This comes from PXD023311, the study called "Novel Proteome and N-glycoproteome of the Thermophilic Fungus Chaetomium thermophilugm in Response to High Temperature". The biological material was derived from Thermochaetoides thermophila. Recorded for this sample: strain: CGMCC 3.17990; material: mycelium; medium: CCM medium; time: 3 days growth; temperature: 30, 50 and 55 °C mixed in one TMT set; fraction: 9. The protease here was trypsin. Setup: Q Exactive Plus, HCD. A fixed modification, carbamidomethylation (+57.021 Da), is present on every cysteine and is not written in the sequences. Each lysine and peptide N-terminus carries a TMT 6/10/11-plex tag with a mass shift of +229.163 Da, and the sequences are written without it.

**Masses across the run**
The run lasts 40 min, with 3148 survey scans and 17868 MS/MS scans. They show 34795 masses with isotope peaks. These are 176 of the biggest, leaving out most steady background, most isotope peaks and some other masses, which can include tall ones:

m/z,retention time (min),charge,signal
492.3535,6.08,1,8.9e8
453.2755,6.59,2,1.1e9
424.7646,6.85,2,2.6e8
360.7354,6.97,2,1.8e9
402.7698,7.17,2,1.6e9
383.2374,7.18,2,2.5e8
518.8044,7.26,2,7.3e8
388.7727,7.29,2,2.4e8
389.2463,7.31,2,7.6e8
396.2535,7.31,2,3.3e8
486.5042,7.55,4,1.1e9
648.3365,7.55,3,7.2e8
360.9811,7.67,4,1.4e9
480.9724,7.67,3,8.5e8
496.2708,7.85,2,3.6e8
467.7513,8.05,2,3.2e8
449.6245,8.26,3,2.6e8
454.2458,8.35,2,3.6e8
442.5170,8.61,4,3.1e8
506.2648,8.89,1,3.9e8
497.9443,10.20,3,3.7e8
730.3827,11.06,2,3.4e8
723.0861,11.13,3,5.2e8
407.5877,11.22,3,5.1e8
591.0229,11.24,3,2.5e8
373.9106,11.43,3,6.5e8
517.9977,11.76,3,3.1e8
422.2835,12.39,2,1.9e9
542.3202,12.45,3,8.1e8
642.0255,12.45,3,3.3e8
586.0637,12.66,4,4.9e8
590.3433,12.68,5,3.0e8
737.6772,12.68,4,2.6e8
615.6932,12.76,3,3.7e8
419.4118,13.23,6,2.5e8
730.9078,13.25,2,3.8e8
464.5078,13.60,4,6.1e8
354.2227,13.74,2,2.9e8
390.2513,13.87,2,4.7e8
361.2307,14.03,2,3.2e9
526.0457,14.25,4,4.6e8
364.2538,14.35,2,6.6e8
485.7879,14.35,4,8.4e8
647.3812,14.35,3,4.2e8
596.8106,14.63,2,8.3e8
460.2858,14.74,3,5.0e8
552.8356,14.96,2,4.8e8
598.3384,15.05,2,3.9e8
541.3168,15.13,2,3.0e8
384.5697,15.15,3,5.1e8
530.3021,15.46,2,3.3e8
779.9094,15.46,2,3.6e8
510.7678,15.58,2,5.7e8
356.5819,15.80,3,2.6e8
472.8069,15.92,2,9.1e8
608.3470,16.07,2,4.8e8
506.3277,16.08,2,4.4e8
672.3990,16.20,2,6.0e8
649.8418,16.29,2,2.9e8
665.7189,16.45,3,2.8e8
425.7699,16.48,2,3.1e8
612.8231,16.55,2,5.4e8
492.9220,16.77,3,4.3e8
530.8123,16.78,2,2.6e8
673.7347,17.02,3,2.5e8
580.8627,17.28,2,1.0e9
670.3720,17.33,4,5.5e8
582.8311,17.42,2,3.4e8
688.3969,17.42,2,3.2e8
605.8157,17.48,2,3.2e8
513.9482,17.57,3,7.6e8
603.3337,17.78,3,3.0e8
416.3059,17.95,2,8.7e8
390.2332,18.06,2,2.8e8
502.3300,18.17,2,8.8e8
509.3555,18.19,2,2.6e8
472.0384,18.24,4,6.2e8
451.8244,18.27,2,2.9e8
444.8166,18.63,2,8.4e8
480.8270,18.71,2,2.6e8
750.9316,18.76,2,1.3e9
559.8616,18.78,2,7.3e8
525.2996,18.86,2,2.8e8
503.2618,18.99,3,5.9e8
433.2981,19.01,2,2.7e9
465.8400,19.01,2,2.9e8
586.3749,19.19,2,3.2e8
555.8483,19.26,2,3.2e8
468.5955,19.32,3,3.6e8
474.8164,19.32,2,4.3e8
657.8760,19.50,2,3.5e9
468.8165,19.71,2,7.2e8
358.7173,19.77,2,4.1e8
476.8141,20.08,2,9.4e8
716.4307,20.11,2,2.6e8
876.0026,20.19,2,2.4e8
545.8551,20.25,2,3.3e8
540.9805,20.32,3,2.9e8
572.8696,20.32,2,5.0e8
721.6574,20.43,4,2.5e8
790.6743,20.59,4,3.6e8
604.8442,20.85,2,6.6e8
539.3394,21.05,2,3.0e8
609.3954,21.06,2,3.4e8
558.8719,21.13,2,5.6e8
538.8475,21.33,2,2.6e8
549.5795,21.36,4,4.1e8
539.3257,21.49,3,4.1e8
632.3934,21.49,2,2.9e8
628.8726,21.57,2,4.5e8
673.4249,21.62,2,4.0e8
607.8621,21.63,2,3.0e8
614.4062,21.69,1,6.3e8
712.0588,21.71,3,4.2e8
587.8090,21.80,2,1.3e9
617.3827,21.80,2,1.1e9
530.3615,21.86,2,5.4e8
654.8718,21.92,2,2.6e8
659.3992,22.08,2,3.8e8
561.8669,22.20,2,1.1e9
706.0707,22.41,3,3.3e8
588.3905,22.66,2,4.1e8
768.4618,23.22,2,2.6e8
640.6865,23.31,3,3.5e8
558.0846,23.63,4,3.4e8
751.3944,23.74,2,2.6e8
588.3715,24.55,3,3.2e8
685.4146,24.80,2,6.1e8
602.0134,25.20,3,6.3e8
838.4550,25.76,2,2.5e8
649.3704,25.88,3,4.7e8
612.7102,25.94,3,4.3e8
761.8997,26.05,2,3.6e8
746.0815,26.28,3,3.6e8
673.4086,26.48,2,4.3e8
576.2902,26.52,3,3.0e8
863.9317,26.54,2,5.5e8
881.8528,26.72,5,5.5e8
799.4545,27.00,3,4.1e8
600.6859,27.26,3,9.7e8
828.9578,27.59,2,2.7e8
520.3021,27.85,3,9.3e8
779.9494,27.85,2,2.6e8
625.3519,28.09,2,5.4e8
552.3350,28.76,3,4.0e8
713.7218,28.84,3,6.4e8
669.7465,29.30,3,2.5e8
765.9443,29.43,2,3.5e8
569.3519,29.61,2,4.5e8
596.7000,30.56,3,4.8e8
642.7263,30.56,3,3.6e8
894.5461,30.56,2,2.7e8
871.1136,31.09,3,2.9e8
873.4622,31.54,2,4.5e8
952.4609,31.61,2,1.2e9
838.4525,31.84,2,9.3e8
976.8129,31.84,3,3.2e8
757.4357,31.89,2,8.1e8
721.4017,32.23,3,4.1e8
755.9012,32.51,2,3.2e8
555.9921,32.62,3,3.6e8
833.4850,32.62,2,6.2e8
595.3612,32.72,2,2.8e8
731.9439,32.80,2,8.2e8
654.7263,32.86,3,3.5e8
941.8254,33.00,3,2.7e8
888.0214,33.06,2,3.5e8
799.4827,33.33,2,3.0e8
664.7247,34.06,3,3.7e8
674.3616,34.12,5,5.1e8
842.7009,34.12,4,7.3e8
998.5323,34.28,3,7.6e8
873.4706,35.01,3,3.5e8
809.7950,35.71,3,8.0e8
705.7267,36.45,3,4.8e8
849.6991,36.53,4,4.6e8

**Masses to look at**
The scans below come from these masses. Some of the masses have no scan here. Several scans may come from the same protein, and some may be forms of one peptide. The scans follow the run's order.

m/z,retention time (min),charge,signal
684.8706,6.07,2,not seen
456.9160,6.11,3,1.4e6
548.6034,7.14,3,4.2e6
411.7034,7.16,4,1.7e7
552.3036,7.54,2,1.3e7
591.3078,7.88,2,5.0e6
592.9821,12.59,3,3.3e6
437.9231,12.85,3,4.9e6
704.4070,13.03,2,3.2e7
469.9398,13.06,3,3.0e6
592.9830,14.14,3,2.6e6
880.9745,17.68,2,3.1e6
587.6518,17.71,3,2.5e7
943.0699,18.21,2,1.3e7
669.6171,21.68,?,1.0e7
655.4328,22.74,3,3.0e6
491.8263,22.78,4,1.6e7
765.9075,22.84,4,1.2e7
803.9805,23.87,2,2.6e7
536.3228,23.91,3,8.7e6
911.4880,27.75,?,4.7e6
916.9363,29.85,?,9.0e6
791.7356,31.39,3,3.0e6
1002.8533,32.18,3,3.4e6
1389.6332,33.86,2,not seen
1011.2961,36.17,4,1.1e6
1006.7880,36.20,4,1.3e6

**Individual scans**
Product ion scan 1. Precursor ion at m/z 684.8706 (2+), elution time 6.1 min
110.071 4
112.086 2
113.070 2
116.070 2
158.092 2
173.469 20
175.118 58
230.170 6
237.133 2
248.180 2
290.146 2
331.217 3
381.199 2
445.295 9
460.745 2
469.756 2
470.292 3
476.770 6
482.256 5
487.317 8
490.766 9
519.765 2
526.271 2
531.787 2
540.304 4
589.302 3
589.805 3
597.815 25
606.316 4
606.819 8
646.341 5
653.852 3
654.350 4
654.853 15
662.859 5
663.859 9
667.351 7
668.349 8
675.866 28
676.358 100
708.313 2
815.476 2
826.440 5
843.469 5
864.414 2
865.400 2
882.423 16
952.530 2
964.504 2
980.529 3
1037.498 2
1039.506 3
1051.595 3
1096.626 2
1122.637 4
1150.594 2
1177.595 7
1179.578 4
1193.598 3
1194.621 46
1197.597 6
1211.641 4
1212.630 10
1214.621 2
Identified fragments: 175.118 is y1; 290.146 is y2; 526.271 is y4; 882.423 is y7; 519.765 is y8 2+; 331.217 is b1; 487.317 is b2; 843.469 is b5; 980.529 is b6; 490.766 is b6 2+; 540.304 is b7 2+; 1194.621 is b8; 597.815 is b8 2+; 158.092 is y1-NH3; 864.414 is y7-H2O; 865.400 is y7-NH3; 470.292 is b2-NH3; 826.440 is b5-NH3; 482.256 is b6-NH3 2+; 531.787 is b7-NH3 2+; 1177.595 is b8-NH3; 589.302 is b8-NH3 2+; 815.476 is a5; 952.530 is a6; 675.866 is p-H2O 2+; 676.358 is p-NH3 2+; 237.133 is int(HV); 708.313 is int(PMQHVD); 110.071 is Imm-H; 112.086 is Imm-R-NH3; 230.170 is intact tag; 589.805 is b8-NH3 2+ iso1
First choice: TRPMQHVDR, probability 0.98
Source protein: Globin-sensor domain-containing protein (CTHT_0003760, G0RZQ1, Chaetomium thermophilum)

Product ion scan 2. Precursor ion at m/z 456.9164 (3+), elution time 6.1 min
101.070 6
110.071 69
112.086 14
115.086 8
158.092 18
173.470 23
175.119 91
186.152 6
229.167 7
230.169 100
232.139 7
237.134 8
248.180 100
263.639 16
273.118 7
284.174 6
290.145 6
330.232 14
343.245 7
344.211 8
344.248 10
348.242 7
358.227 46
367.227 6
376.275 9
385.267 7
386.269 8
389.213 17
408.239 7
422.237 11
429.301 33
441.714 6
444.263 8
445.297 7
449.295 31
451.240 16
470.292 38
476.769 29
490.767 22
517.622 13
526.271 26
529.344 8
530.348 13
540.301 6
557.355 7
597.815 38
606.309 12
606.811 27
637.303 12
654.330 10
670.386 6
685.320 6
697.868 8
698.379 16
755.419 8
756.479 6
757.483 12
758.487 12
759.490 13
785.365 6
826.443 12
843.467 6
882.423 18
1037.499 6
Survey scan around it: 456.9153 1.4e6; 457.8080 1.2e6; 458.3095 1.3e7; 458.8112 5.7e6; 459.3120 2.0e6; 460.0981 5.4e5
Same neutral mass as scan 1, in a different charge state and at about the same time. Recurring here: scan 1's b5, b6 2+, b7 2+, b8 2+, y1, y2, y4 and y7.
Identified fragments: 175.119 is y1; 290.145 is y2; 389.213 is y3; 526.271 is y4; 263.639 is y4 2+; 654.330 is y5; 785.365 is y6; 882.423 is y7; 441.714 is y7 2+; 843.467 is b5; 422.237 is b5 2+; 490.767 is b6 2+; 540.301 is b7 2+; 597.815 is b8 2+; 158.092 is y1-NH3; 273.118 is y2-NH3; 637.303 is y5-NH3; 470.292 is b2-NH3; 284.174 is b3-NH3 2+; 698.379 is b4-NH3; 826.443 is b5-NH3; 451.240 is p-NH3 3+; 237.134 is int(HV); 101.070 is Imm-Q; 110.071 is Imm-H; 112.086 is Imm-R-NH3; 230.169 is intact tag
First choice: TRPMQHVDR, probability 0.99
Source protein: Globin-sensor domain-containing protein (CTHT_0003760, G0RZQ1, Chaetomium thermophilum)

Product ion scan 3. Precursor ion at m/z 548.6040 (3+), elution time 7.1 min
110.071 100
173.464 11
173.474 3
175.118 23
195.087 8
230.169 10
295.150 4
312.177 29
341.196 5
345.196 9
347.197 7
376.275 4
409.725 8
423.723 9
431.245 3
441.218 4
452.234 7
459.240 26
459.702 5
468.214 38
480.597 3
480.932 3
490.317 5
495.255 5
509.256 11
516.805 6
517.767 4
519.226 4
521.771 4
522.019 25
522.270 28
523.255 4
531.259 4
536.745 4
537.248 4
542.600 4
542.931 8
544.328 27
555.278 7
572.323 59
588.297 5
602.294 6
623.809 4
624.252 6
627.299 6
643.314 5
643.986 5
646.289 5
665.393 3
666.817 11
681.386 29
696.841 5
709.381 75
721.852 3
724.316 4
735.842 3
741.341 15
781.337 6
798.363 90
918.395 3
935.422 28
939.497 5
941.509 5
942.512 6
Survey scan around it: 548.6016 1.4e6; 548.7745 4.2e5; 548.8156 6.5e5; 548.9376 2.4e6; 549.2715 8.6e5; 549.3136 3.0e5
Identified fragments: 175.118 is y1; 312.177 is y2; 441.218 is y3; 627.299 is y4; 741.341 is y5; 798.363 is y6; 935.422 is y7; 468.214 is y7 2+; 536.745 is y8 2+; 345.196 is b1; 459.240 is b2; 572.323 is b3; 709.381 is b4; 423.723 is b5 2+; 452.234 is b6 2+; 509.256 is b7 2+; 602.294 is b8 2+; 666.817 is b9 2+; 295.150 is y2-NH3; 724.316 is y5-NH3; 781.337 is y6-NH3; 918.395 is y7-NH3; 459.702 is y7-NH3 2+; 431.245 is a2; 544.328 is a3; 681.386 is a4; 542.600 is p-H2O 3+; 542.931 is p-NH3 3+; 195.087 is int(HG); 110.071 is Imm-H; 230.169 is intact tag; 537.248 is y8 2+ iso1
First choice: DNLHHGNWEHR, probability 0.99
Source protein: alpha-glucosidase (CTHT_0064960, G0SG42, Chaetomium thermophilum)

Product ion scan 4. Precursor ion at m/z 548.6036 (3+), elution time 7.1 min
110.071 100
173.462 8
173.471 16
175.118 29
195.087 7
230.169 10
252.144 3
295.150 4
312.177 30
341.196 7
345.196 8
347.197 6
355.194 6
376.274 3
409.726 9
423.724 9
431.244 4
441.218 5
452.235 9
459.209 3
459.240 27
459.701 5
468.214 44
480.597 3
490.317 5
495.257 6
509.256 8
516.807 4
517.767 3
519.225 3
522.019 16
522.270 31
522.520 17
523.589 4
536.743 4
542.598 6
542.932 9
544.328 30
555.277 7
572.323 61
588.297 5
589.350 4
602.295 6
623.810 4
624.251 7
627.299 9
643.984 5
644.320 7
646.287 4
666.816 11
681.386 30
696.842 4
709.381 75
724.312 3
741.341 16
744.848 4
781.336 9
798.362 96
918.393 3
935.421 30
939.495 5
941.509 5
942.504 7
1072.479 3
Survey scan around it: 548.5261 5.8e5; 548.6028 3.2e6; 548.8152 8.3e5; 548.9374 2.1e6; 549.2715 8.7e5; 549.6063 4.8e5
The same precursor as scan 3 and at about the same time. The peaks in common include that scan's y2, y3, y4, y5, y6, y7, y7 2+ and y8 2+.
Identified fragments: 175.118 is y1; 312.177 is y2; 441.218 is y3; 627.299 is y4; 741.341 is y5; 798.362 is y6; 935.421 is y7; 468.214 is y7 2+; 1072.479 is y8; 536.743 is y8 2+; 345.196 is b1; 459.240 is b2; 572.323 is b3; 709.381 is b4; 355.194 is b4 2+; 423.724 is b5 2+; 452.235 is b6 2+; 509.256 is b7 2+; 602.295 is b8 2+; 666.816 is b9 2+; 295.150 is y2-NH3; 724.312 is y5-NH3; 781.336 is y6-NH3; 918.393 is y7-NH3; 459.209 is y7-H2O 2+; 459.701 is y7-NH3 2+; 431.244 is a2; 544.328 is a3; 681.386 is a4; 542.598 is p-H2O 3+; 542.932 is p-NH3 3+; 195.087 is int(HG); 110.071 is Imm-H; 230.169 is intact tag
First choice: DNLHHGNWEHR, probability 0.99
Source protein: alpha-glucosidase (CTHT_0064960, G0SG42, Chaetomium thermophilum)

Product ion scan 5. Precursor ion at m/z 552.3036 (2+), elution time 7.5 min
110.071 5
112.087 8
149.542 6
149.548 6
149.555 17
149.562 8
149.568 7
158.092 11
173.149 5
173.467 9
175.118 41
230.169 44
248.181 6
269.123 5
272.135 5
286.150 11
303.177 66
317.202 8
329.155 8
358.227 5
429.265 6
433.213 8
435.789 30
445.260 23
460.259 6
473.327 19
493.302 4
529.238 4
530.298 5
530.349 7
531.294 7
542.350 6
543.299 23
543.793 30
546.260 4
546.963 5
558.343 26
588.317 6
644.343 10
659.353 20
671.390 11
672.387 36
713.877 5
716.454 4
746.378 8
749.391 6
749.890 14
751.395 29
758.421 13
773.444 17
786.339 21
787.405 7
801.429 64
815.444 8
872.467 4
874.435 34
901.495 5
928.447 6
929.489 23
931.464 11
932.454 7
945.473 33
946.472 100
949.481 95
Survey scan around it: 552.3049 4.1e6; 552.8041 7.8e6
Identified fragments: 175.118 is y1; 644.343 is y8; 460.259 is b2; 531.294 is b3; 588.317 is b4; 659.353 is b5; 758.421 is b6; 815.444 is b7; 872.467 is b8; 929.489 is b9; 158.092 is y1-NH3; 272.135 is y3-NH3; 329.155 is y4-NH3; 901.495 is a9; 543.299 is p-H2O 2+; 543.793 is p-NH3 2+; 112.087 is Imm-R-NH3; 230.169 is intact tag
First choice: TEAGAVGGGR, probability 0.95
Source protein: Arrestin-like N-terminal domain-containing protein (CTHT_0063780, G0SEH6, Chaetomium thermophilum)

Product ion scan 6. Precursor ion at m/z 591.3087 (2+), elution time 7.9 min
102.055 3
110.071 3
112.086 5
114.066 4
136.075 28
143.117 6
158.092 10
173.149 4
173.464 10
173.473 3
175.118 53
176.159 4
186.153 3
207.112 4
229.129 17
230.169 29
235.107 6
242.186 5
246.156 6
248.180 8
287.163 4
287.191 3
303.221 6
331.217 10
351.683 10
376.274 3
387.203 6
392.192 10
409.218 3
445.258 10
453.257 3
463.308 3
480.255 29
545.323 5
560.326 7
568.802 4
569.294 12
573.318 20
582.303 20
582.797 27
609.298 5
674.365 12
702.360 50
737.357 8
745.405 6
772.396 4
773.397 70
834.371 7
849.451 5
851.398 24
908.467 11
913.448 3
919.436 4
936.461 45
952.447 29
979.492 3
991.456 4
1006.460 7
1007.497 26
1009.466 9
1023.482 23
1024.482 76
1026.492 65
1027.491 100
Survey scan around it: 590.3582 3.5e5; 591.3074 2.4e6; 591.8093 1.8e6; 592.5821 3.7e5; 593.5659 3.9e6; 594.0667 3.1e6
Identified fragments: 175.118 is y1; 246.156 is y2; 409.218 is y3; 480.255 is y4; 609.298 is y5; 737.357 is y6; 851.398 is y7; 331.217 is b1; 445.258 is b2; 573.318 is b3; 702.360 is b4; 773.397 is b5; 936.461 is b6; 1007.497 is b7; 158.092 is y1-NH3; 229.129 is y2-NH3; 392.192 is y3-NH3; 834.371 is y7-NH3; 919.436 is b6-NH3; 303.221 is a1; 545.323 is a3; 674.365 is a4; 745.405 is a5; 908.467 is a6; 582.303 is p-H2O 2+; 582.797 is p-NH3 2+; 207.112 is int(AY-CO); 235.107 is int(AY); 102.055 is Imm-E; 112.086 is Imm-R-NH3; 136.075 is Imm-Y; 230.169 is intact tag
First choice: TNQEAYAR, probability 0.99
Source protein: Arrestin-like N-terminal domain-containing protein (CTHT_0063780, G0SEH6, Chaetomium thermophilum)

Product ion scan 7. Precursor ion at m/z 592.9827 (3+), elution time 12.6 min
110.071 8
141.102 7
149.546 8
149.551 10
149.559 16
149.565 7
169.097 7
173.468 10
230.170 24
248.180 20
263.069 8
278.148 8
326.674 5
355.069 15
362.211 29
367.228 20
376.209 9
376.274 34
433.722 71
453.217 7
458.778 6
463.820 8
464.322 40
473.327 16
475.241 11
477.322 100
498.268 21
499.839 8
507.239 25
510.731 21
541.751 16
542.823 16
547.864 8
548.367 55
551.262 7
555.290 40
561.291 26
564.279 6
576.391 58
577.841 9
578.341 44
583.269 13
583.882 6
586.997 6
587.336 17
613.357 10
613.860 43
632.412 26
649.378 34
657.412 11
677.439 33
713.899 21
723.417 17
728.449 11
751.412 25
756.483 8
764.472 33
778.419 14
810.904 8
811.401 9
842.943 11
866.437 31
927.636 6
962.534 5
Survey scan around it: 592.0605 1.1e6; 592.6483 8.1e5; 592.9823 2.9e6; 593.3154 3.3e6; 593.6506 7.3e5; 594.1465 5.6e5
Identified fragments: 376.274 is y1; 477.322 is y2; 576.391 is y3; 677.439 is y4; 764.472 is y5; 367.228 is b1; 498.268 is b2; 555.290 is b3; 278.148 is b3 2+; 326.674 is b4 2+; 751.412 is b5; 376.209 is b5 2+; 866.437 is b6; 433.722 is b6 2+; 507.239 is b7 2+; 962.534 is y7-CH4SO; 541.751 is b8-H2O 2+; 723.417 is a5; 263.069 is int(DM[+15.9949]); 110.071 is Imm-H; 230.170 is intact tag
First choice: HMGPVDM[+15.9949]STVTK, probability 0.99
Source protein: L-lactate dehydrogenase (cytochrome) (CTHT_0032370, G0S561, Chaetomium thermophilum)

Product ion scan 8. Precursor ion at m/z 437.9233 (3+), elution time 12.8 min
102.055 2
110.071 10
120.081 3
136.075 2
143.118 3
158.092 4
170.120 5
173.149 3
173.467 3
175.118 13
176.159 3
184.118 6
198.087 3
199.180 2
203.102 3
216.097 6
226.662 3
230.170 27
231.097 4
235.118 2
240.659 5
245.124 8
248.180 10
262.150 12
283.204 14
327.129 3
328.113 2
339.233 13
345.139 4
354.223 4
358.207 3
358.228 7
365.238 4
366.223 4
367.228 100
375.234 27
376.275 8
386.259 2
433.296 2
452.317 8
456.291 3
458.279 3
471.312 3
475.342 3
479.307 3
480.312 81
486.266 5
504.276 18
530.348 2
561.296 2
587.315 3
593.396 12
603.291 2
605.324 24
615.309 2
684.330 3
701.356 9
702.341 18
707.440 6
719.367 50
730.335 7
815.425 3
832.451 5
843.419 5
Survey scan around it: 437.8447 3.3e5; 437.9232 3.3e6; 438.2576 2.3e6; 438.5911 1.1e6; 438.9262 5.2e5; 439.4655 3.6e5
Identified fragments: 175.118 is y1; 262.150 is y2; 375.234 is y3; 504.276 is y4; 605.324 is y5; 719.367 is y6; 832.451 is y7; 367.228 is b1; 184.118 is b1 2+; 480.312 is b2; 240.659 is b2 2+; 593.396 is b3; 707.440 is b4; 354.223 is b4 2+; 158.092 is y1-NH3; 245.124 is y2-NH3; 358.207 is y3-NH3; 486.266 is y4-H2O; 587.315 is y5-H2O; 701.356 is y6-H2O; 702.341 is y6-NH3; 815.425 is y7-NH3; 339.233 is a1; 452.317 is a2; 198.087 is int(NT-H2O); 203.102 is int(TE-CO); 216.097 is int(NT); 231.097 is int(TE); 327.129 is int(NTE-H2O); 345.139 is int(NTE); 102.055 is Imm-E; 110.071 is Imm-H; 230.170 is intact tag
First choice: HLINTEISR, probability 0.99
Source protein: Arrestin-like N-terminal domain-containing protein (CTHT_0063780, G0SEH6, Chaetomium thermophilum)

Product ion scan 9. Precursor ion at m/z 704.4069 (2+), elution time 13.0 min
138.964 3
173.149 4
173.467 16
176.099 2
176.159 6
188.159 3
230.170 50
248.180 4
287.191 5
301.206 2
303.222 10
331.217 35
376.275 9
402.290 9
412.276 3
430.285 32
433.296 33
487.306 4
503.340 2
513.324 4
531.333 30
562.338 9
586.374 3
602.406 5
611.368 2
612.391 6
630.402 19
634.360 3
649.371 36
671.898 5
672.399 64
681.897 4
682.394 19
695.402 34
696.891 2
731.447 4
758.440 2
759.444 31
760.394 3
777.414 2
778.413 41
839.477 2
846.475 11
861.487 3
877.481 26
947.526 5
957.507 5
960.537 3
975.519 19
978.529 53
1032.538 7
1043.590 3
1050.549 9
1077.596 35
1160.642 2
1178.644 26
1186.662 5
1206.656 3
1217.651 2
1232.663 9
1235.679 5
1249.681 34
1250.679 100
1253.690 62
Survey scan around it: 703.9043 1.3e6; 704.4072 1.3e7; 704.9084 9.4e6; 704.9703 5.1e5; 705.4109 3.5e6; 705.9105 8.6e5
Identified fragments: 376.275 is y1; 433.296 is y2; 562.338 is y3; 649.371 is y4; 778.413 is y5; 877.481 is y6; 978.529 is y7; 1077.596 is y8; 331.217 is b1; 430.285 is b2; 531.333 is b3; 630.402 is b4; 759.444 is b5; 846.475 is b6; 975.519 is b7; 1032.538 is b8; 412.276 is b2-H2O; 513.324 is b3-H2O; 612.391 is b4-H2O; 957.507 is b7-H2O; 303.222 is a1; 402.290 is a2; 503.340 is a3; 602.406 is a4; 731.447 is a5; 947.526 is a7; 695.402 is p-H2O 2+; 230.170 is intact tag
First choice: TVTVESEGK, probability 0.99
Source protein: alpha-glucosidase (CTHT_0064960, G0SG42, Chaetomium thermophilum)

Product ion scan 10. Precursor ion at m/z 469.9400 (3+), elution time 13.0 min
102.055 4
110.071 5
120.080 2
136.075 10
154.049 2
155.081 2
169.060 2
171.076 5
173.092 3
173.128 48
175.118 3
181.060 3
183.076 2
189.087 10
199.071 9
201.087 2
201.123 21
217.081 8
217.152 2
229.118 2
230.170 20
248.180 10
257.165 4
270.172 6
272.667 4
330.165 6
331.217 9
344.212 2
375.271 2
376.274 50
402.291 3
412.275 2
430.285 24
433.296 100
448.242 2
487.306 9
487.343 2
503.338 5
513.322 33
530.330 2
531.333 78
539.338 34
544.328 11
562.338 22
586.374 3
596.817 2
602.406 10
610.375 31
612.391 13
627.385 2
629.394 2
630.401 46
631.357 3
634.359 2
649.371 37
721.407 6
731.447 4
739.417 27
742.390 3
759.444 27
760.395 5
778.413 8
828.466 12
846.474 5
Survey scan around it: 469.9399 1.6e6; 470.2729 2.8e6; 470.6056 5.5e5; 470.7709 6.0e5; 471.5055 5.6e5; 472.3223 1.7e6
The same neutral mass as scan 9, at another charge and at about the same time. Recurring here: that scan's b4, b5, b6, y1, y2, y3, y4 and y5.
Identified fragments: 376.274 is y1; 433.296 is y2; 217.152 is y2 2+; 562.338 is y3; 649.371 is y4; 778.413 is y5; 331.217 is b1; 430.285 is b2; 531.333 is b3; 630.401 is b4; 759.444 is b5; 846.474 is b6; 544.328 is y3-H2O; 272.667 is y3-H2O 2+; 631.357 is y4-H2O; 760.395 is y5-H2O; 412.275 is b2-H2O; 513.322 is b3-H2O; 612.391 is b4-H2O; 828.466 is b6-H2O; 402.291 is a2; 503.338 is a3; 602.406 is a4; 731.447 is a5; 173.128 is int(VT-CO); 189.087 is int(ES-CO); 199.071 is int(ES-H2O); 201.123 is int(VT); 217.081 is int(ES); 229.118 is int(VE); 330.165 is int(TVE); 102.055 is Imm-E; 230.170 is intact tag
First choice: TVTVESEGK, probability 0.99
Source protein: alpha-glucosidase (CTHT_0064960, G0SG42, Chaetomium thermophilum)

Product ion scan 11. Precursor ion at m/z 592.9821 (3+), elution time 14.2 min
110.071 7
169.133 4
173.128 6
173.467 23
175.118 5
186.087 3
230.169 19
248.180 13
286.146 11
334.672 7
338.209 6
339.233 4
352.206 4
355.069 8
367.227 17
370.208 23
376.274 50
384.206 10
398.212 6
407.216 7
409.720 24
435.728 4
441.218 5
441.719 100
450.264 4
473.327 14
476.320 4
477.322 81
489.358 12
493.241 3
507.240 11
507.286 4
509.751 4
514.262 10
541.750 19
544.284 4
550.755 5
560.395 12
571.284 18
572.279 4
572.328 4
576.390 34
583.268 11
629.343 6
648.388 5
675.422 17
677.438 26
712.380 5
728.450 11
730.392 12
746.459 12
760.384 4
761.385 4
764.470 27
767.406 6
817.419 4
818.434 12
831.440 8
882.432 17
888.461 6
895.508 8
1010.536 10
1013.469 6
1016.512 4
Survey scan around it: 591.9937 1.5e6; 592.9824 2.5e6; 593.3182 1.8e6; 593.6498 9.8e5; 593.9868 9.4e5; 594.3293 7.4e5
The same precursor as scan 7, but 2 min later. A modification may sit on another residue here, which would move the fragments between the two sites. The peaks in common include that scan's b1, b7 2+, y1, y2, y3, y4 and y5.
Identified fragments: 376.274 is y1; 477.322 is y2; 576.390 is y3; 677.438 is y4; 764.470 is y5; 895.508 is y6; 1010.536 is y7; 367.227 is b1; 514.262 is b2; 571.284 is b3; 286.146 is b3 2+; 334.672 is b4 2+; 767.406 is b5; 384.206 is b5 2+; 882.432 is b6; 441.719 is b6 2+; 1013.469 is b7; 507.240 is b7 2+; 550.755 is b8 2+; 746.459 is y5-H2O; 450.264 is b2-CH4SO; 507.286 is b3-CH4SO; 818.434 is b6-CH4SO; 541.750 is b8-H2O 2+; 339.233 is a1; 110.071 is Imm-H; 230.169 is intact tag
First choice: HM[+15.9949]GPVDMSTVTK, probability 0.99
Source protein: L-lactate dehydrogenase (cytochrome) (CTHT_0032370, G0S561, Chaetomium thermophilum)

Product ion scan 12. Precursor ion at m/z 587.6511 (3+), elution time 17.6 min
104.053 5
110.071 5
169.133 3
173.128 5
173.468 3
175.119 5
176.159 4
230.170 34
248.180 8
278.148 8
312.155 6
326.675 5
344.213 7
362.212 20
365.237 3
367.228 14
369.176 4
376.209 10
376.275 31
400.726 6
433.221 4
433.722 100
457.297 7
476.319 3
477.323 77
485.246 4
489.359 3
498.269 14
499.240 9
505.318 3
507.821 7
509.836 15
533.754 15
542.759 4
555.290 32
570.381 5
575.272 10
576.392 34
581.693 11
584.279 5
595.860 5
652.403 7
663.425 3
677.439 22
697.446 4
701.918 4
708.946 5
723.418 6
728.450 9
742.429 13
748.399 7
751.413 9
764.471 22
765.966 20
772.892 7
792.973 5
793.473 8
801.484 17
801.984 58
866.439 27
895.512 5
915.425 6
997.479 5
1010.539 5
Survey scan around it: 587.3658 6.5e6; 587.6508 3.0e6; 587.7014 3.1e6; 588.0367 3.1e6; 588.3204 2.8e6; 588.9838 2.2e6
Against scan 11, this peptide measures about 15.99 Da lighter. The peaks in common include that scan's b1, y1, y2, y3, y4, y5, y6 and y7. Moved by the same mass, divided by the ion's charge: that scan's b2 to 498.269, b3 to 555.290, b3 2+ to 278.148, b4 2+ to 326.675, b5 to 751.413.
Identified fragments: 376.275 is y1; 477.323 is y2; 576.392 is y3; 677.439 is y4; 764.471 is y5; 895.512 is y6; 1010.539 is y7; 367.228 is b1; 498.269 is b2; 555.290 is b3; 278.148 is b3 2+; 326.675 is b4 2+; 751.413 is b5; 376.209 is b5 2+; 866.439 is b6; 433.722 is b6 2+; 997.479 is b7; 499.240 is b7 2+; 542.759 is b8 2+; 533.754 is b8-H2O 2+; 584.279 is b9-H2O 2+; 723.418 is a5; 312.155 is int(PVD); 369.176 is int(GPVD); 104.053 is Imm-M; 110.071 is Imm-H; 230.170 is intact tag
First choice: HMGPVDMSTVTK, probability 0.99
Source protein: L-lactate dehydrogenase (cytochrome) (CTHT_0032370, G0S561, Chaetomium thermophilum)

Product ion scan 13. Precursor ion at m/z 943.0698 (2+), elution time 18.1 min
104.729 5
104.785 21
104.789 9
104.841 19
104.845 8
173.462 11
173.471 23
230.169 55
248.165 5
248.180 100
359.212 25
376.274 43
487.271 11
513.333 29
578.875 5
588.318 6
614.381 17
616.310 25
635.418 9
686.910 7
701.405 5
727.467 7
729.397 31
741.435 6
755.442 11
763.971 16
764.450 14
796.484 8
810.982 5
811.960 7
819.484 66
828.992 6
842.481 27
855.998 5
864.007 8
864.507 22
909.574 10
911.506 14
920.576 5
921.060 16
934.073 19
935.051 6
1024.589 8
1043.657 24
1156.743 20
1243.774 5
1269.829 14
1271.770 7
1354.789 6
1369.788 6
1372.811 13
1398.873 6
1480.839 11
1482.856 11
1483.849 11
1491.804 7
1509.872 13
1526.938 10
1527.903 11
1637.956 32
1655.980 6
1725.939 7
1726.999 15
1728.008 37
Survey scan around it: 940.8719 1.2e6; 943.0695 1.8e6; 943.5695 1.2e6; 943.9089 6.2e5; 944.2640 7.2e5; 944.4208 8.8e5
Identified fragments: none made
First choice: not identified

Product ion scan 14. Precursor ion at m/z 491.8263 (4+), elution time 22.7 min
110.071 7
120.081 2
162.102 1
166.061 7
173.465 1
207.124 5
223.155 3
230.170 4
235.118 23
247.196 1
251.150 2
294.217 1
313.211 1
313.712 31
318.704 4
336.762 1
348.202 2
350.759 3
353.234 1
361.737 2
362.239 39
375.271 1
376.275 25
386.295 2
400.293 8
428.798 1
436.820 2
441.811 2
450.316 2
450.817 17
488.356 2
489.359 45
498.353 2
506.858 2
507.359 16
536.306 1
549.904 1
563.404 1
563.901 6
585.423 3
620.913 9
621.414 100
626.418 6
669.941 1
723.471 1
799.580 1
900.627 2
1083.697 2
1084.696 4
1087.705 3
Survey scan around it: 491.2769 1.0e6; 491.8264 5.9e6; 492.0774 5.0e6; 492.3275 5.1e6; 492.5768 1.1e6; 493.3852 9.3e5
Identified fragments: 376.275 is y1; 489.359 is y2; 626.418 is y3; 313.712 is y3 2+; 723.471 is y4; 362.239 is y4 2+; 294.217 is b1 2+; 350.759 is b2 2+; 799.580 is b3; 400.293 is b3 2+; 900.627 is b4; 450.817 is b4 2+; 507.359 is b5 2+; 563.901 is b6 2+; 621.414 is b7 2+; 669.941 is b8 2+; 441.811 is b4-H2O 2+; 498.353 is b5-H2O 2+; 207.124 is int(PH-CO); 223.155 is int(HI-CO); 235.118 is int(PH); 251.150 is int(HI); 348.202 is int(PHI); 110.071 is Imm-H; 230.170 is intact tag
First choice: KLVTIIDPHIK, probability 0.99
Source protein: alpha-glucosidase (CTHT_0064960, G0SG42, Chaetomium thermophilum)

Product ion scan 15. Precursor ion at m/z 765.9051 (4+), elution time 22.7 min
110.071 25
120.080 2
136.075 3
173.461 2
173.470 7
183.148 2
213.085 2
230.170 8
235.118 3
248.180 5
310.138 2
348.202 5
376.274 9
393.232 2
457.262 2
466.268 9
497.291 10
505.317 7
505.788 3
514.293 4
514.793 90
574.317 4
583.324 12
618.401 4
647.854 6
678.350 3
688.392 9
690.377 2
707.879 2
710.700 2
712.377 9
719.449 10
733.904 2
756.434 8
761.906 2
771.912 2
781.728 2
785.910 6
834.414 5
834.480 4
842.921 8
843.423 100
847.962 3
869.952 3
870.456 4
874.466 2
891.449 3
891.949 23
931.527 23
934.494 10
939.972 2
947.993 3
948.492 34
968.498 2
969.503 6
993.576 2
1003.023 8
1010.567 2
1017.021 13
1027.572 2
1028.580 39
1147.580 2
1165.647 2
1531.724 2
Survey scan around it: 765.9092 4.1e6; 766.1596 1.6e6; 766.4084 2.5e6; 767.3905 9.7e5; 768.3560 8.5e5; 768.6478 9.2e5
Identified fragments: 376.274 is y1; 505.317 is y2; 618.401 is y3; 719.449 is y4; 834.480 is y5; 931.527 is y6; 466.268 is y6 2+; 1028.580 is y7; 514.793 is y7 2+; 688.392 is y10 2+; 393.232 is b1; 993.576 is b5; 497.291 is b5 2+; 647.854 is b8 2+; 712.377 is b9 2+; 785.910 is b10 2+; 843.423 is b11 2+; 891.949 is b12 2+; 948.492 is b13 2+; 1017.021 is b14 2+; 678.350 is b14 3+; 710.700 is b15 3+; 457.262 is y6-H2O 2+; 1010.567 is y7-H2O; 505.788 is y7-H2O 2+; 574.317 is y8-H2O 2+; 834.414 is b11-H2O 2+; 939.972 is b13-NH3 2+; 213.085 is int(DP); 235.118 is int(HP); 310.138 is int(PPD); 348.202 is int(PIH); 110.071 is Imm-H; 120.080 is Imm-F; 136.075 is Imm-Y; 230.170 is intact tag
First choice: YAGKDATEEFDPIHPPDTLEK, probability 0.99
Source protein: L-lactate dehydrogenase (cytochrome) (CTHT_0032370, G0S561, Chaetomium thermophilum)

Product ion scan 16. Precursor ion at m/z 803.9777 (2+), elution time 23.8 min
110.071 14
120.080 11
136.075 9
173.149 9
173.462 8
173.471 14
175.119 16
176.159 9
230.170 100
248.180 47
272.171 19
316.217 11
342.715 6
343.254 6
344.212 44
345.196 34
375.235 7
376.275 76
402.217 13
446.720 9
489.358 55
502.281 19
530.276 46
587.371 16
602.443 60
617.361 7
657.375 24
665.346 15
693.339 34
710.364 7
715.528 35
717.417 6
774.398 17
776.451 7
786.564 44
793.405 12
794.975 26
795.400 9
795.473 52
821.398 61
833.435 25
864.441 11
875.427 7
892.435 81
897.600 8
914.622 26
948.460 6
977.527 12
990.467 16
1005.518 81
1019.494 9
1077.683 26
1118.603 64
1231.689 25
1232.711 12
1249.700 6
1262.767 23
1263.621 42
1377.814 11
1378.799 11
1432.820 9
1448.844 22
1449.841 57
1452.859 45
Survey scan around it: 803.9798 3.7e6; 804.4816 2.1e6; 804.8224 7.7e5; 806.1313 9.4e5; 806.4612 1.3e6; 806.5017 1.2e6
Identified fragments: 376.275 is y1; 489.358 is y2; 602.443 is y3; 715.528 is y4; 786.564 is y5; 914.622 is y6; 1077.683 is y7; 1262.767 is y9; 345.196 is b1; 402.217 is b2; 530.276 is b3; 693.339 is b4; 821.398 is b5; 892.435 is b6; 1005.518 is b7; 1118.603 is b8; 1231.689 is b9; 897.600 is y6-NH3; 502.281 is a3; 665.346 is a4; 793.405 is a5; 864.441 is a6; 977.527 is a7; 794.975 is p-H2O 2+; 795.473 is p-NH3 2+; 136.075 is Imm-Y; 230.170 is intact tag
First choice: DGQYQAIILK, probability 0.99
Source protein: alpha-glucosidase (CTHT_0064960, G0SG42, Chaetomium thermophilum)

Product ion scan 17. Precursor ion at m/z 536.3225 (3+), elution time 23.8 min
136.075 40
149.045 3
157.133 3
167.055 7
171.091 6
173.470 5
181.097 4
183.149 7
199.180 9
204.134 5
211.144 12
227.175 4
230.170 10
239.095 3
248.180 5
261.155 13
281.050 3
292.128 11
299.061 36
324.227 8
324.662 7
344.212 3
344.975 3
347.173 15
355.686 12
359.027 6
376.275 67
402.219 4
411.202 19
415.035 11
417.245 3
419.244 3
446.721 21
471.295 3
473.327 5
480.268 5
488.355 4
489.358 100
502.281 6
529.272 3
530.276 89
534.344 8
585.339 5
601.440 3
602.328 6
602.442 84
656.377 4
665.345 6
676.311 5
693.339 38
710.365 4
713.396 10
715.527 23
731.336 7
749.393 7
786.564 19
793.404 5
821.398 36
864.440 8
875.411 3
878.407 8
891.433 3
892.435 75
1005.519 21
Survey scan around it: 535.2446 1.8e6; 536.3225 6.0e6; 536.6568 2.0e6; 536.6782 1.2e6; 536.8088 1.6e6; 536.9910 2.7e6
Same neutral mass as scan 16, in a different charge state and at about the same time. Recurring here: scan 16's b5, b6, b7, y1, y2, y3, y4 and y5.
Identified fragments: 376.275 is y1; 489.358 is y2; 602.442 is y3; 715.527 is y4; 786.564 is y5; 402.219 is b2; 530.276 is b3; 693.339 is b4; 821.398 is b5; 892.435 is b6; 1005.519 is b7; 676.311 is b4-NH3; 875.411 is b6-NH3; 502.281 is a3; 665.345 is a4; 793.404 is a5; 864.440 is a6; 199.180 is int(II-CO); 227.175 is int(II); 292.128 is int(QY); 136.075 is Imm-Y; 230.170 is intact tag
First choice: DGQYQAIILK, probability 0.99
Source protein: alpha-glucosidase (CTHT_0064960, G0SG42, Chaetomium thermophilum)

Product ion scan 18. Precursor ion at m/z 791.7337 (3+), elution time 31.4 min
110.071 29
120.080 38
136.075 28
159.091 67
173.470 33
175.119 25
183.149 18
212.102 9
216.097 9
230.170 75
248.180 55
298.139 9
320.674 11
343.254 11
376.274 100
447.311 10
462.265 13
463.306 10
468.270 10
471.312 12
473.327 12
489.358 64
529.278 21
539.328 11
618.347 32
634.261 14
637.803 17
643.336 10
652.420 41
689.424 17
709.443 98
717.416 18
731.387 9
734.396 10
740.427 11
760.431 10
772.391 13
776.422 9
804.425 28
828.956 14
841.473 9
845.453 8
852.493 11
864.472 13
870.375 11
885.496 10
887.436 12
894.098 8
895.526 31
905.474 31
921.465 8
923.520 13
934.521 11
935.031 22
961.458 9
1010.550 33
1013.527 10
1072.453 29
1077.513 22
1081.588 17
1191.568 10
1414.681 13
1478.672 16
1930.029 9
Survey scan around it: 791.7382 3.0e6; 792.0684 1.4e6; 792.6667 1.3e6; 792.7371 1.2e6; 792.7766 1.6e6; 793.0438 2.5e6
Identified fragments: 376.274 is y1; 489.358 is y2; 652.420 is y3; 709.443 is y4; 895.526 is y5; 1010.550 is y6; 1081.588 is y7; 343.254 is b1; 471.312 is b3; 618.347 is b4; 804.425 is b5; 905.474 is b6; 1077.513 is b8; 1191.568 is b9; 1478.672 is b12; 740.427 is b5-CH4SO; 841.473 is b6-CH4SO; 1013.527 is b8-CH4SO; 1414.681 is b12-CH4SO; 216.097 is int(NT); 136.075 is Imm-Y; 159.091 is Imm-W; 230.170 is intact tag
First choice: LGAM[+15.9949]WTGDNTADWGYLK, probability 0.99
Source protein: alpha-glucosidase (CTHT_0064960, G0SG42, Chaetomium thermophilum)

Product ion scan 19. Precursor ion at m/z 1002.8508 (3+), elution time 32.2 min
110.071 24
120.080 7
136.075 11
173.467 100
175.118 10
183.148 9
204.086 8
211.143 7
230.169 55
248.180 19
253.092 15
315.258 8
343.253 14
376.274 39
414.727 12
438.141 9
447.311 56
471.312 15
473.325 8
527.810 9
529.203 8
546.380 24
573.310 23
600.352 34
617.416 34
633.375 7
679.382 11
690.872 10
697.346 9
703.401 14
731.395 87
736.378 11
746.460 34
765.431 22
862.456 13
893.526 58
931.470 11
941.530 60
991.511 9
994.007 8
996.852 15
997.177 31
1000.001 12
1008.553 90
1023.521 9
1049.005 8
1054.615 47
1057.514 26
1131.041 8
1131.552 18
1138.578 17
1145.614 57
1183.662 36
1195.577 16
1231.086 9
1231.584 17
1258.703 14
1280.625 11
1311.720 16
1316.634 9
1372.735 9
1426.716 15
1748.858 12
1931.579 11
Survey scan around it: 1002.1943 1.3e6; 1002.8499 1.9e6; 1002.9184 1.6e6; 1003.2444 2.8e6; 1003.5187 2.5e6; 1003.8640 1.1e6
Identified fragments: 376.274 is y1; 447.311 is y2; 546.380 is y3; 617.416 is y4; 746.460 is y5; 893.526 is y6; 1008.553 is y7; 1145.614 is y8; 573.310 is y8 2+; 1258.703 is y9; 1372.735 is y10; 1138.578 is y17 2+; 343.253 is b1; 471.312 is b2; 600.352 is b3; 731.395 is b4; 941.530 is b6; 1054.615 is b7; 1183.662 is b8; 1311.720 is b9; 1748.858 is b12; 1000.001 is b14 2+; 1057.514 is b15 2+; 1131.041 is b16 2+; 1195.577 is b17 2+; 1231.086 is b18 2+; 1280.625 is b19 2+; 1049.005 is b15-NH3 2+; 315.258 is a1; 703.401 is a4; 996.852 is p-H2O 3+; 997.177 is p-NH3 3+; 183.148 is int(PL-CO); 211.143 is int(PL); 253.092 is int(HD); 438.141 is int(CYN); 529.203 is int(HDFE); 110.071 is Imm-H; 120.080 is Imm-F; 136.075 is Imm-Y; 230.169 is intact tag; 1131.552 is b16 2+ iso1; 1231.584 is b18 2+ iso1
First choice: IQEMPLLEQCYNLHDFEAVAK, probability 0.99
Source protein: L-lactate dehydrogenase (cytochrome) (CTHT_0032370, G0S561, Chaetomium thermophilum)

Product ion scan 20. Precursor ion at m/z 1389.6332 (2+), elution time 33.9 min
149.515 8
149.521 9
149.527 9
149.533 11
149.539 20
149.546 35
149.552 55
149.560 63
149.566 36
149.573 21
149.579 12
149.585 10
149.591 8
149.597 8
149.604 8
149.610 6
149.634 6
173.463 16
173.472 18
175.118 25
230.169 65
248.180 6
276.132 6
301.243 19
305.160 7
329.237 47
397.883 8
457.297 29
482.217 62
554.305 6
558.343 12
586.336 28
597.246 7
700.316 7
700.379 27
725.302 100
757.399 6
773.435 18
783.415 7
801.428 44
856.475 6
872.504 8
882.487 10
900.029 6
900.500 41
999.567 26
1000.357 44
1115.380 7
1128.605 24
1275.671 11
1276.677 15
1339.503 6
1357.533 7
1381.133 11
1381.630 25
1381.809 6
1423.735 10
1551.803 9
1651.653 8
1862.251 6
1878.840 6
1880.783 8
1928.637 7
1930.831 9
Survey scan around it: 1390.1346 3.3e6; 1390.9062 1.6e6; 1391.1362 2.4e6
Identified fragments: 175.118 is y1; 482.217 is y3; 597.246 is y4; 725.302 is y6; 1000.357 is y8; 1115.380 is y9; 329.237 is b1; 457.297 is b2; 586.336 is b3; 700.379 is b4; 801.428 is b5; 900.500 is b6; 999.567 is b7; 1128.605 is b8; 1275.671 is b9; 305.160 is y2-NH3; 1339.503 is y11-NH3; 783.415 is b5-H2O; 882.487 is b6-H2O; 301.243 is a1; 558.343 is a3; 773.435 is a5; 872.504 is a6; 1381.133 is p-NH3 2+; 276.132 is int(FQ); 230.169 is intact tag; 1276.677 is b9 iso1; 1381.630 is p-NH3 2+ iso1
First choice: VQENTVVEFFQLDCDGADCFR, probability 0.99
Source protein: Carboxylic ester hydrolase (CTHT_0019650, G0S349, Chaetomium thermophilum)

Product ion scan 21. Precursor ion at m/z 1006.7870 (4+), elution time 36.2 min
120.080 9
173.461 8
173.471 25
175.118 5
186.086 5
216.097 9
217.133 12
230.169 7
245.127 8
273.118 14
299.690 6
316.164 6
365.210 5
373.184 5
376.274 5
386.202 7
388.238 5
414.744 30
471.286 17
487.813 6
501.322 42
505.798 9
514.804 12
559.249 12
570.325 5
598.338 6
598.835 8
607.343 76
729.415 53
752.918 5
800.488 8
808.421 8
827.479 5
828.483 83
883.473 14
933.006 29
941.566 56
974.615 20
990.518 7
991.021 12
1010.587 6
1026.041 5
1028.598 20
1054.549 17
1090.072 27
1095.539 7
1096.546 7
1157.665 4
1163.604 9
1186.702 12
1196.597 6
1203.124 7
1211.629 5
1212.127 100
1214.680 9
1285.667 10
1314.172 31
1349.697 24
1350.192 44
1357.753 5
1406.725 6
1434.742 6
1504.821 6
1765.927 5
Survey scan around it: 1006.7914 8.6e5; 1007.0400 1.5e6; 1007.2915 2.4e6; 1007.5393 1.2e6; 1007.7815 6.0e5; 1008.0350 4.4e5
Identified fragments: 175.118 is y1; 974.615 is y6; 487.813 is y6 2+; 1186.702 is y8; 1357.753 is y10; 1504.821 is y11; 752.918 is y11 2+; 1765.927 is y14; 883.473 is y14 2+; 933.006 is y15 2+; 990.518 is y16 2+; 1026.041 is y17 2+; 1054.549 is y18 2+; 1090.072 is y19 2+; 1163.604 is y20 2+; 1212.127 is y21 2+; 808.421 is y21 3+; 1285.667 is y22 2+; 1314.172 is y23 2+; 1349.697 is y24 2+; 1434.742 is y26 2+; 388.238 is b2; 501.322 is b3; 729.415 is b5; 828.483 is b6; 941.566 is b7; 1028.598 is b8; 1203.124 is y21-H2O 2+; 1010.587 is b8-H2O; 800.488 is a6; 186.086 is int(QG); 216.097 is int(SQ); 217.133 is int(FP-CO); 245.127 is int(FP); 273.118 is int(SQG); 316.164 is int(PFA); 373.184 is int(AGFP); 386.202 is int(LSQG); 559.249 is int(PFAGAD); 120.080 is Imm-F; 230.169 is intact tag; 991.021 is y16 2+ iso1; 1350.192 is y24 2+ iso1
First choice: ASIPMVLSQGIAGFPFAGADVGGFFGNPDKDLLTR, probability 0.99
Source protein: alpha-glucosidase (CTHT_0064960, G0SG42, Chaetomium thermophilum)

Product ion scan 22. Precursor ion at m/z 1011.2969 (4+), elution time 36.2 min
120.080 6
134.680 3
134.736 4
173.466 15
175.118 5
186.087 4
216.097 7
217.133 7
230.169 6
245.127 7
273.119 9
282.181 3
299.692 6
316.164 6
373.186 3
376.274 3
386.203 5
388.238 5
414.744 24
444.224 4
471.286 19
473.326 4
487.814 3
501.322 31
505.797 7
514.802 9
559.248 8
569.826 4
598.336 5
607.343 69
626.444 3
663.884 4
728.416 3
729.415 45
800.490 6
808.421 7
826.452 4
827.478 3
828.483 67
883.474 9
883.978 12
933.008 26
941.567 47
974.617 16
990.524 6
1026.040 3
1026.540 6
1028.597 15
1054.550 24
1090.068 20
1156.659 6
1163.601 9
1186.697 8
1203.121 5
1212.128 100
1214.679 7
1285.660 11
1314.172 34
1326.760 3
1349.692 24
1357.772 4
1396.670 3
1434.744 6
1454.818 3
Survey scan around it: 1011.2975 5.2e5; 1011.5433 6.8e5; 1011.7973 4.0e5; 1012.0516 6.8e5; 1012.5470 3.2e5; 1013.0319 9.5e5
Identified fragments: 175.118 is y1; 974.617 is y6; 487.814 is y6 2+; 1186.697 is y8; 1357.772 is y10; 826.452 is y12 2+; 883.474 is y14 2+; 933.008 is y15 2+; 990.524 is y16 2+; 1026.040 is y17 2+; 1054.550 is y18 2+; 1090.068 is y19 2+; 1163.601 is y20 2+; 388.238 is b2; 501.322 is b3; 729.415 is b5; 828.483 is b6; 941.567 is b7; 1028.597 is b8; 1156.659 is b9; 1326.760 is b11; 1454.818 is b13; 473.326 is a3; 800.490 is a6; 186.087 is int(QG); 216.097 is int(SQ); 273.119 is int(SQG); 386.203 is int(LSQG); 120.080 is Imm-F; 230.169 is intact tag; 883.978 is y14 2+ iso1; 1026.540 is y17 2+ iso1
First choice: ASIPMVLSQGIAGFP[+15.9949]FAGADVGGFFGNPDKDLLTR with an M+2 precursor, probability 0.90
Source protein: alpha-glucosidase (CTHT_0064960, G0SG42, Chaetomium thermophilum)

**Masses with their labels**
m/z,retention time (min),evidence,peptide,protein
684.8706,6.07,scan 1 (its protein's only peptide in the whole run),TRPMQHVDR,Globin-sensor domain-containing protein (G0RZQ1) (rests on one peptide)
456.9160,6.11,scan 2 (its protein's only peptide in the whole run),TRPMQHVDR,Globin-sensor domain-containing protein (G0RZQ1) (rests on one peptide)
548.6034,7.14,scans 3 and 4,DNLHHGNWEHR,alpha-glucosidase (G0SG42)
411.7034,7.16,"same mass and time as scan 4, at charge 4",DNLHHGNWEHR,alpha-glucosidase (G0SG42)
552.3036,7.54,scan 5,TEAGAVGGGR,Arrestin-like N-terminal domain-containing protein (G0SEH6)
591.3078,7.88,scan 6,TNQEAYAR,Arrestin-like N-terminal domain-containing protein (G0SEH6)
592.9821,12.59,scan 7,HMGPVDM[+15.9949]STVTK,L-lactate dehydrogenase (cytochrome) (G0S561)
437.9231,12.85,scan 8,HLINTEISR,Arrestin-like N-terminal domain-containing protein (G0SEH6)
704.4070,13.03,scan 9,TVTVESEGK,alpha-glucosidase (G0SG42)
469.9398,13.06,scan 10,TVTVESEGK,alpha-glucosidase (G0SG42)
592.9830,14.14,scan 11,HM[+15.9949]GPVDMSTVTK,L-lactate dehydrogenase (cytochrome) (G0S561)
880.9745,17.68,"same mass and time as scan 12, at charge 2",HMGPVDMSTVTK,L-lactate dehydrogenase (cytochrome) (G0S561)
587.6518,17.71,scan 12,HMGPVDMSTVTK,L-lactate dehydrogenase (cytochrome) (G0S561)
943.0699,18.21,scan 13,unknown,-
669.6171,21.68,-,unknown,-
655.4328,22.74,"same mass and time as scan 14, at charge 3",KLVTIIDPHIK,alpha-glucosidase (G0SG42)
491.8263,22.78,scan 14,KLVTIIDPHIK,alpha-glucosidase (G0SG42)
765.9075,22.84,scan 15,YAGKDATEEFDPIHPPDTLEK,L-lactate dehydrogenase (cytochrome) (G0S561)
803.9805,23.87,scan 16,DGQYQAIILK,alpha-glucosidase (G0SG42)
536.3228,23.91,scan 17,DGQYQAIILK,alpha-glucosidase (G0SG42)
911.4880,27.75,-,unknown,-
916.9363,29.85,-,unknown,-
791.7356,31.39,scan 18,LGAM[+15.9949]WTGDNTADWGYLK,alpha-glucosidase (G0SG42)
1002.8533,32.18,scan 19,IQEMPLLEQCYNLHDFEAVAK,L-lactate dehydrogenase (cytochrome) (G0S561)
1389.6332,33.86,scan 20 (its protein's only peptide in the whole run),VQENTVVEFFQLDCDGADCFR,Carboxylic ester hydrolase (G0S349) (rests on one peptide)
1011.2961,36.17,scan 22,ASIPMVLSQGIAGFP[+15.9949]FAGADVGGFFGNPDKDLLTR with an M+2 precursor,alpha-glucosidase (G0SG42)
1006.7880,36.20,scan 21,ASIPMVLSQGIAGFPFAGADVGGFFGNPDKDLLTR,alpha-glucosidase (G0SG42)

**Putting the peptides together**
- Scans 3, 4, 9, 10, 14, 16, 17, 18, 21 and 22: 6 peptides of alpha-glucosidase (CTHT_0064960, G0SG42, Chaetomium thermophilum). These scans cover residues 76-85, 476-486, 573-583, 626-677 and 932-940 of its 977 residues.
- Scans 5, 6 and 8: 3 peptides of Arrestin-like N-terminal domain-containing protein (CTHT_0063780, G0SEH6, Chaetomium thermophilum). These scans cover residues 219-226, 327-335 and 587-596 of its 600 residues.
- Scans 7, 11, 12, 15 and 19: 3 peptides of L-lactate dehydrogenase (cytochrome) (CTHT_0032370, G0S561, Chaetomium thermophilum). These scans cover residues 46-66, 73-84 and 100-120 of its 498 residues.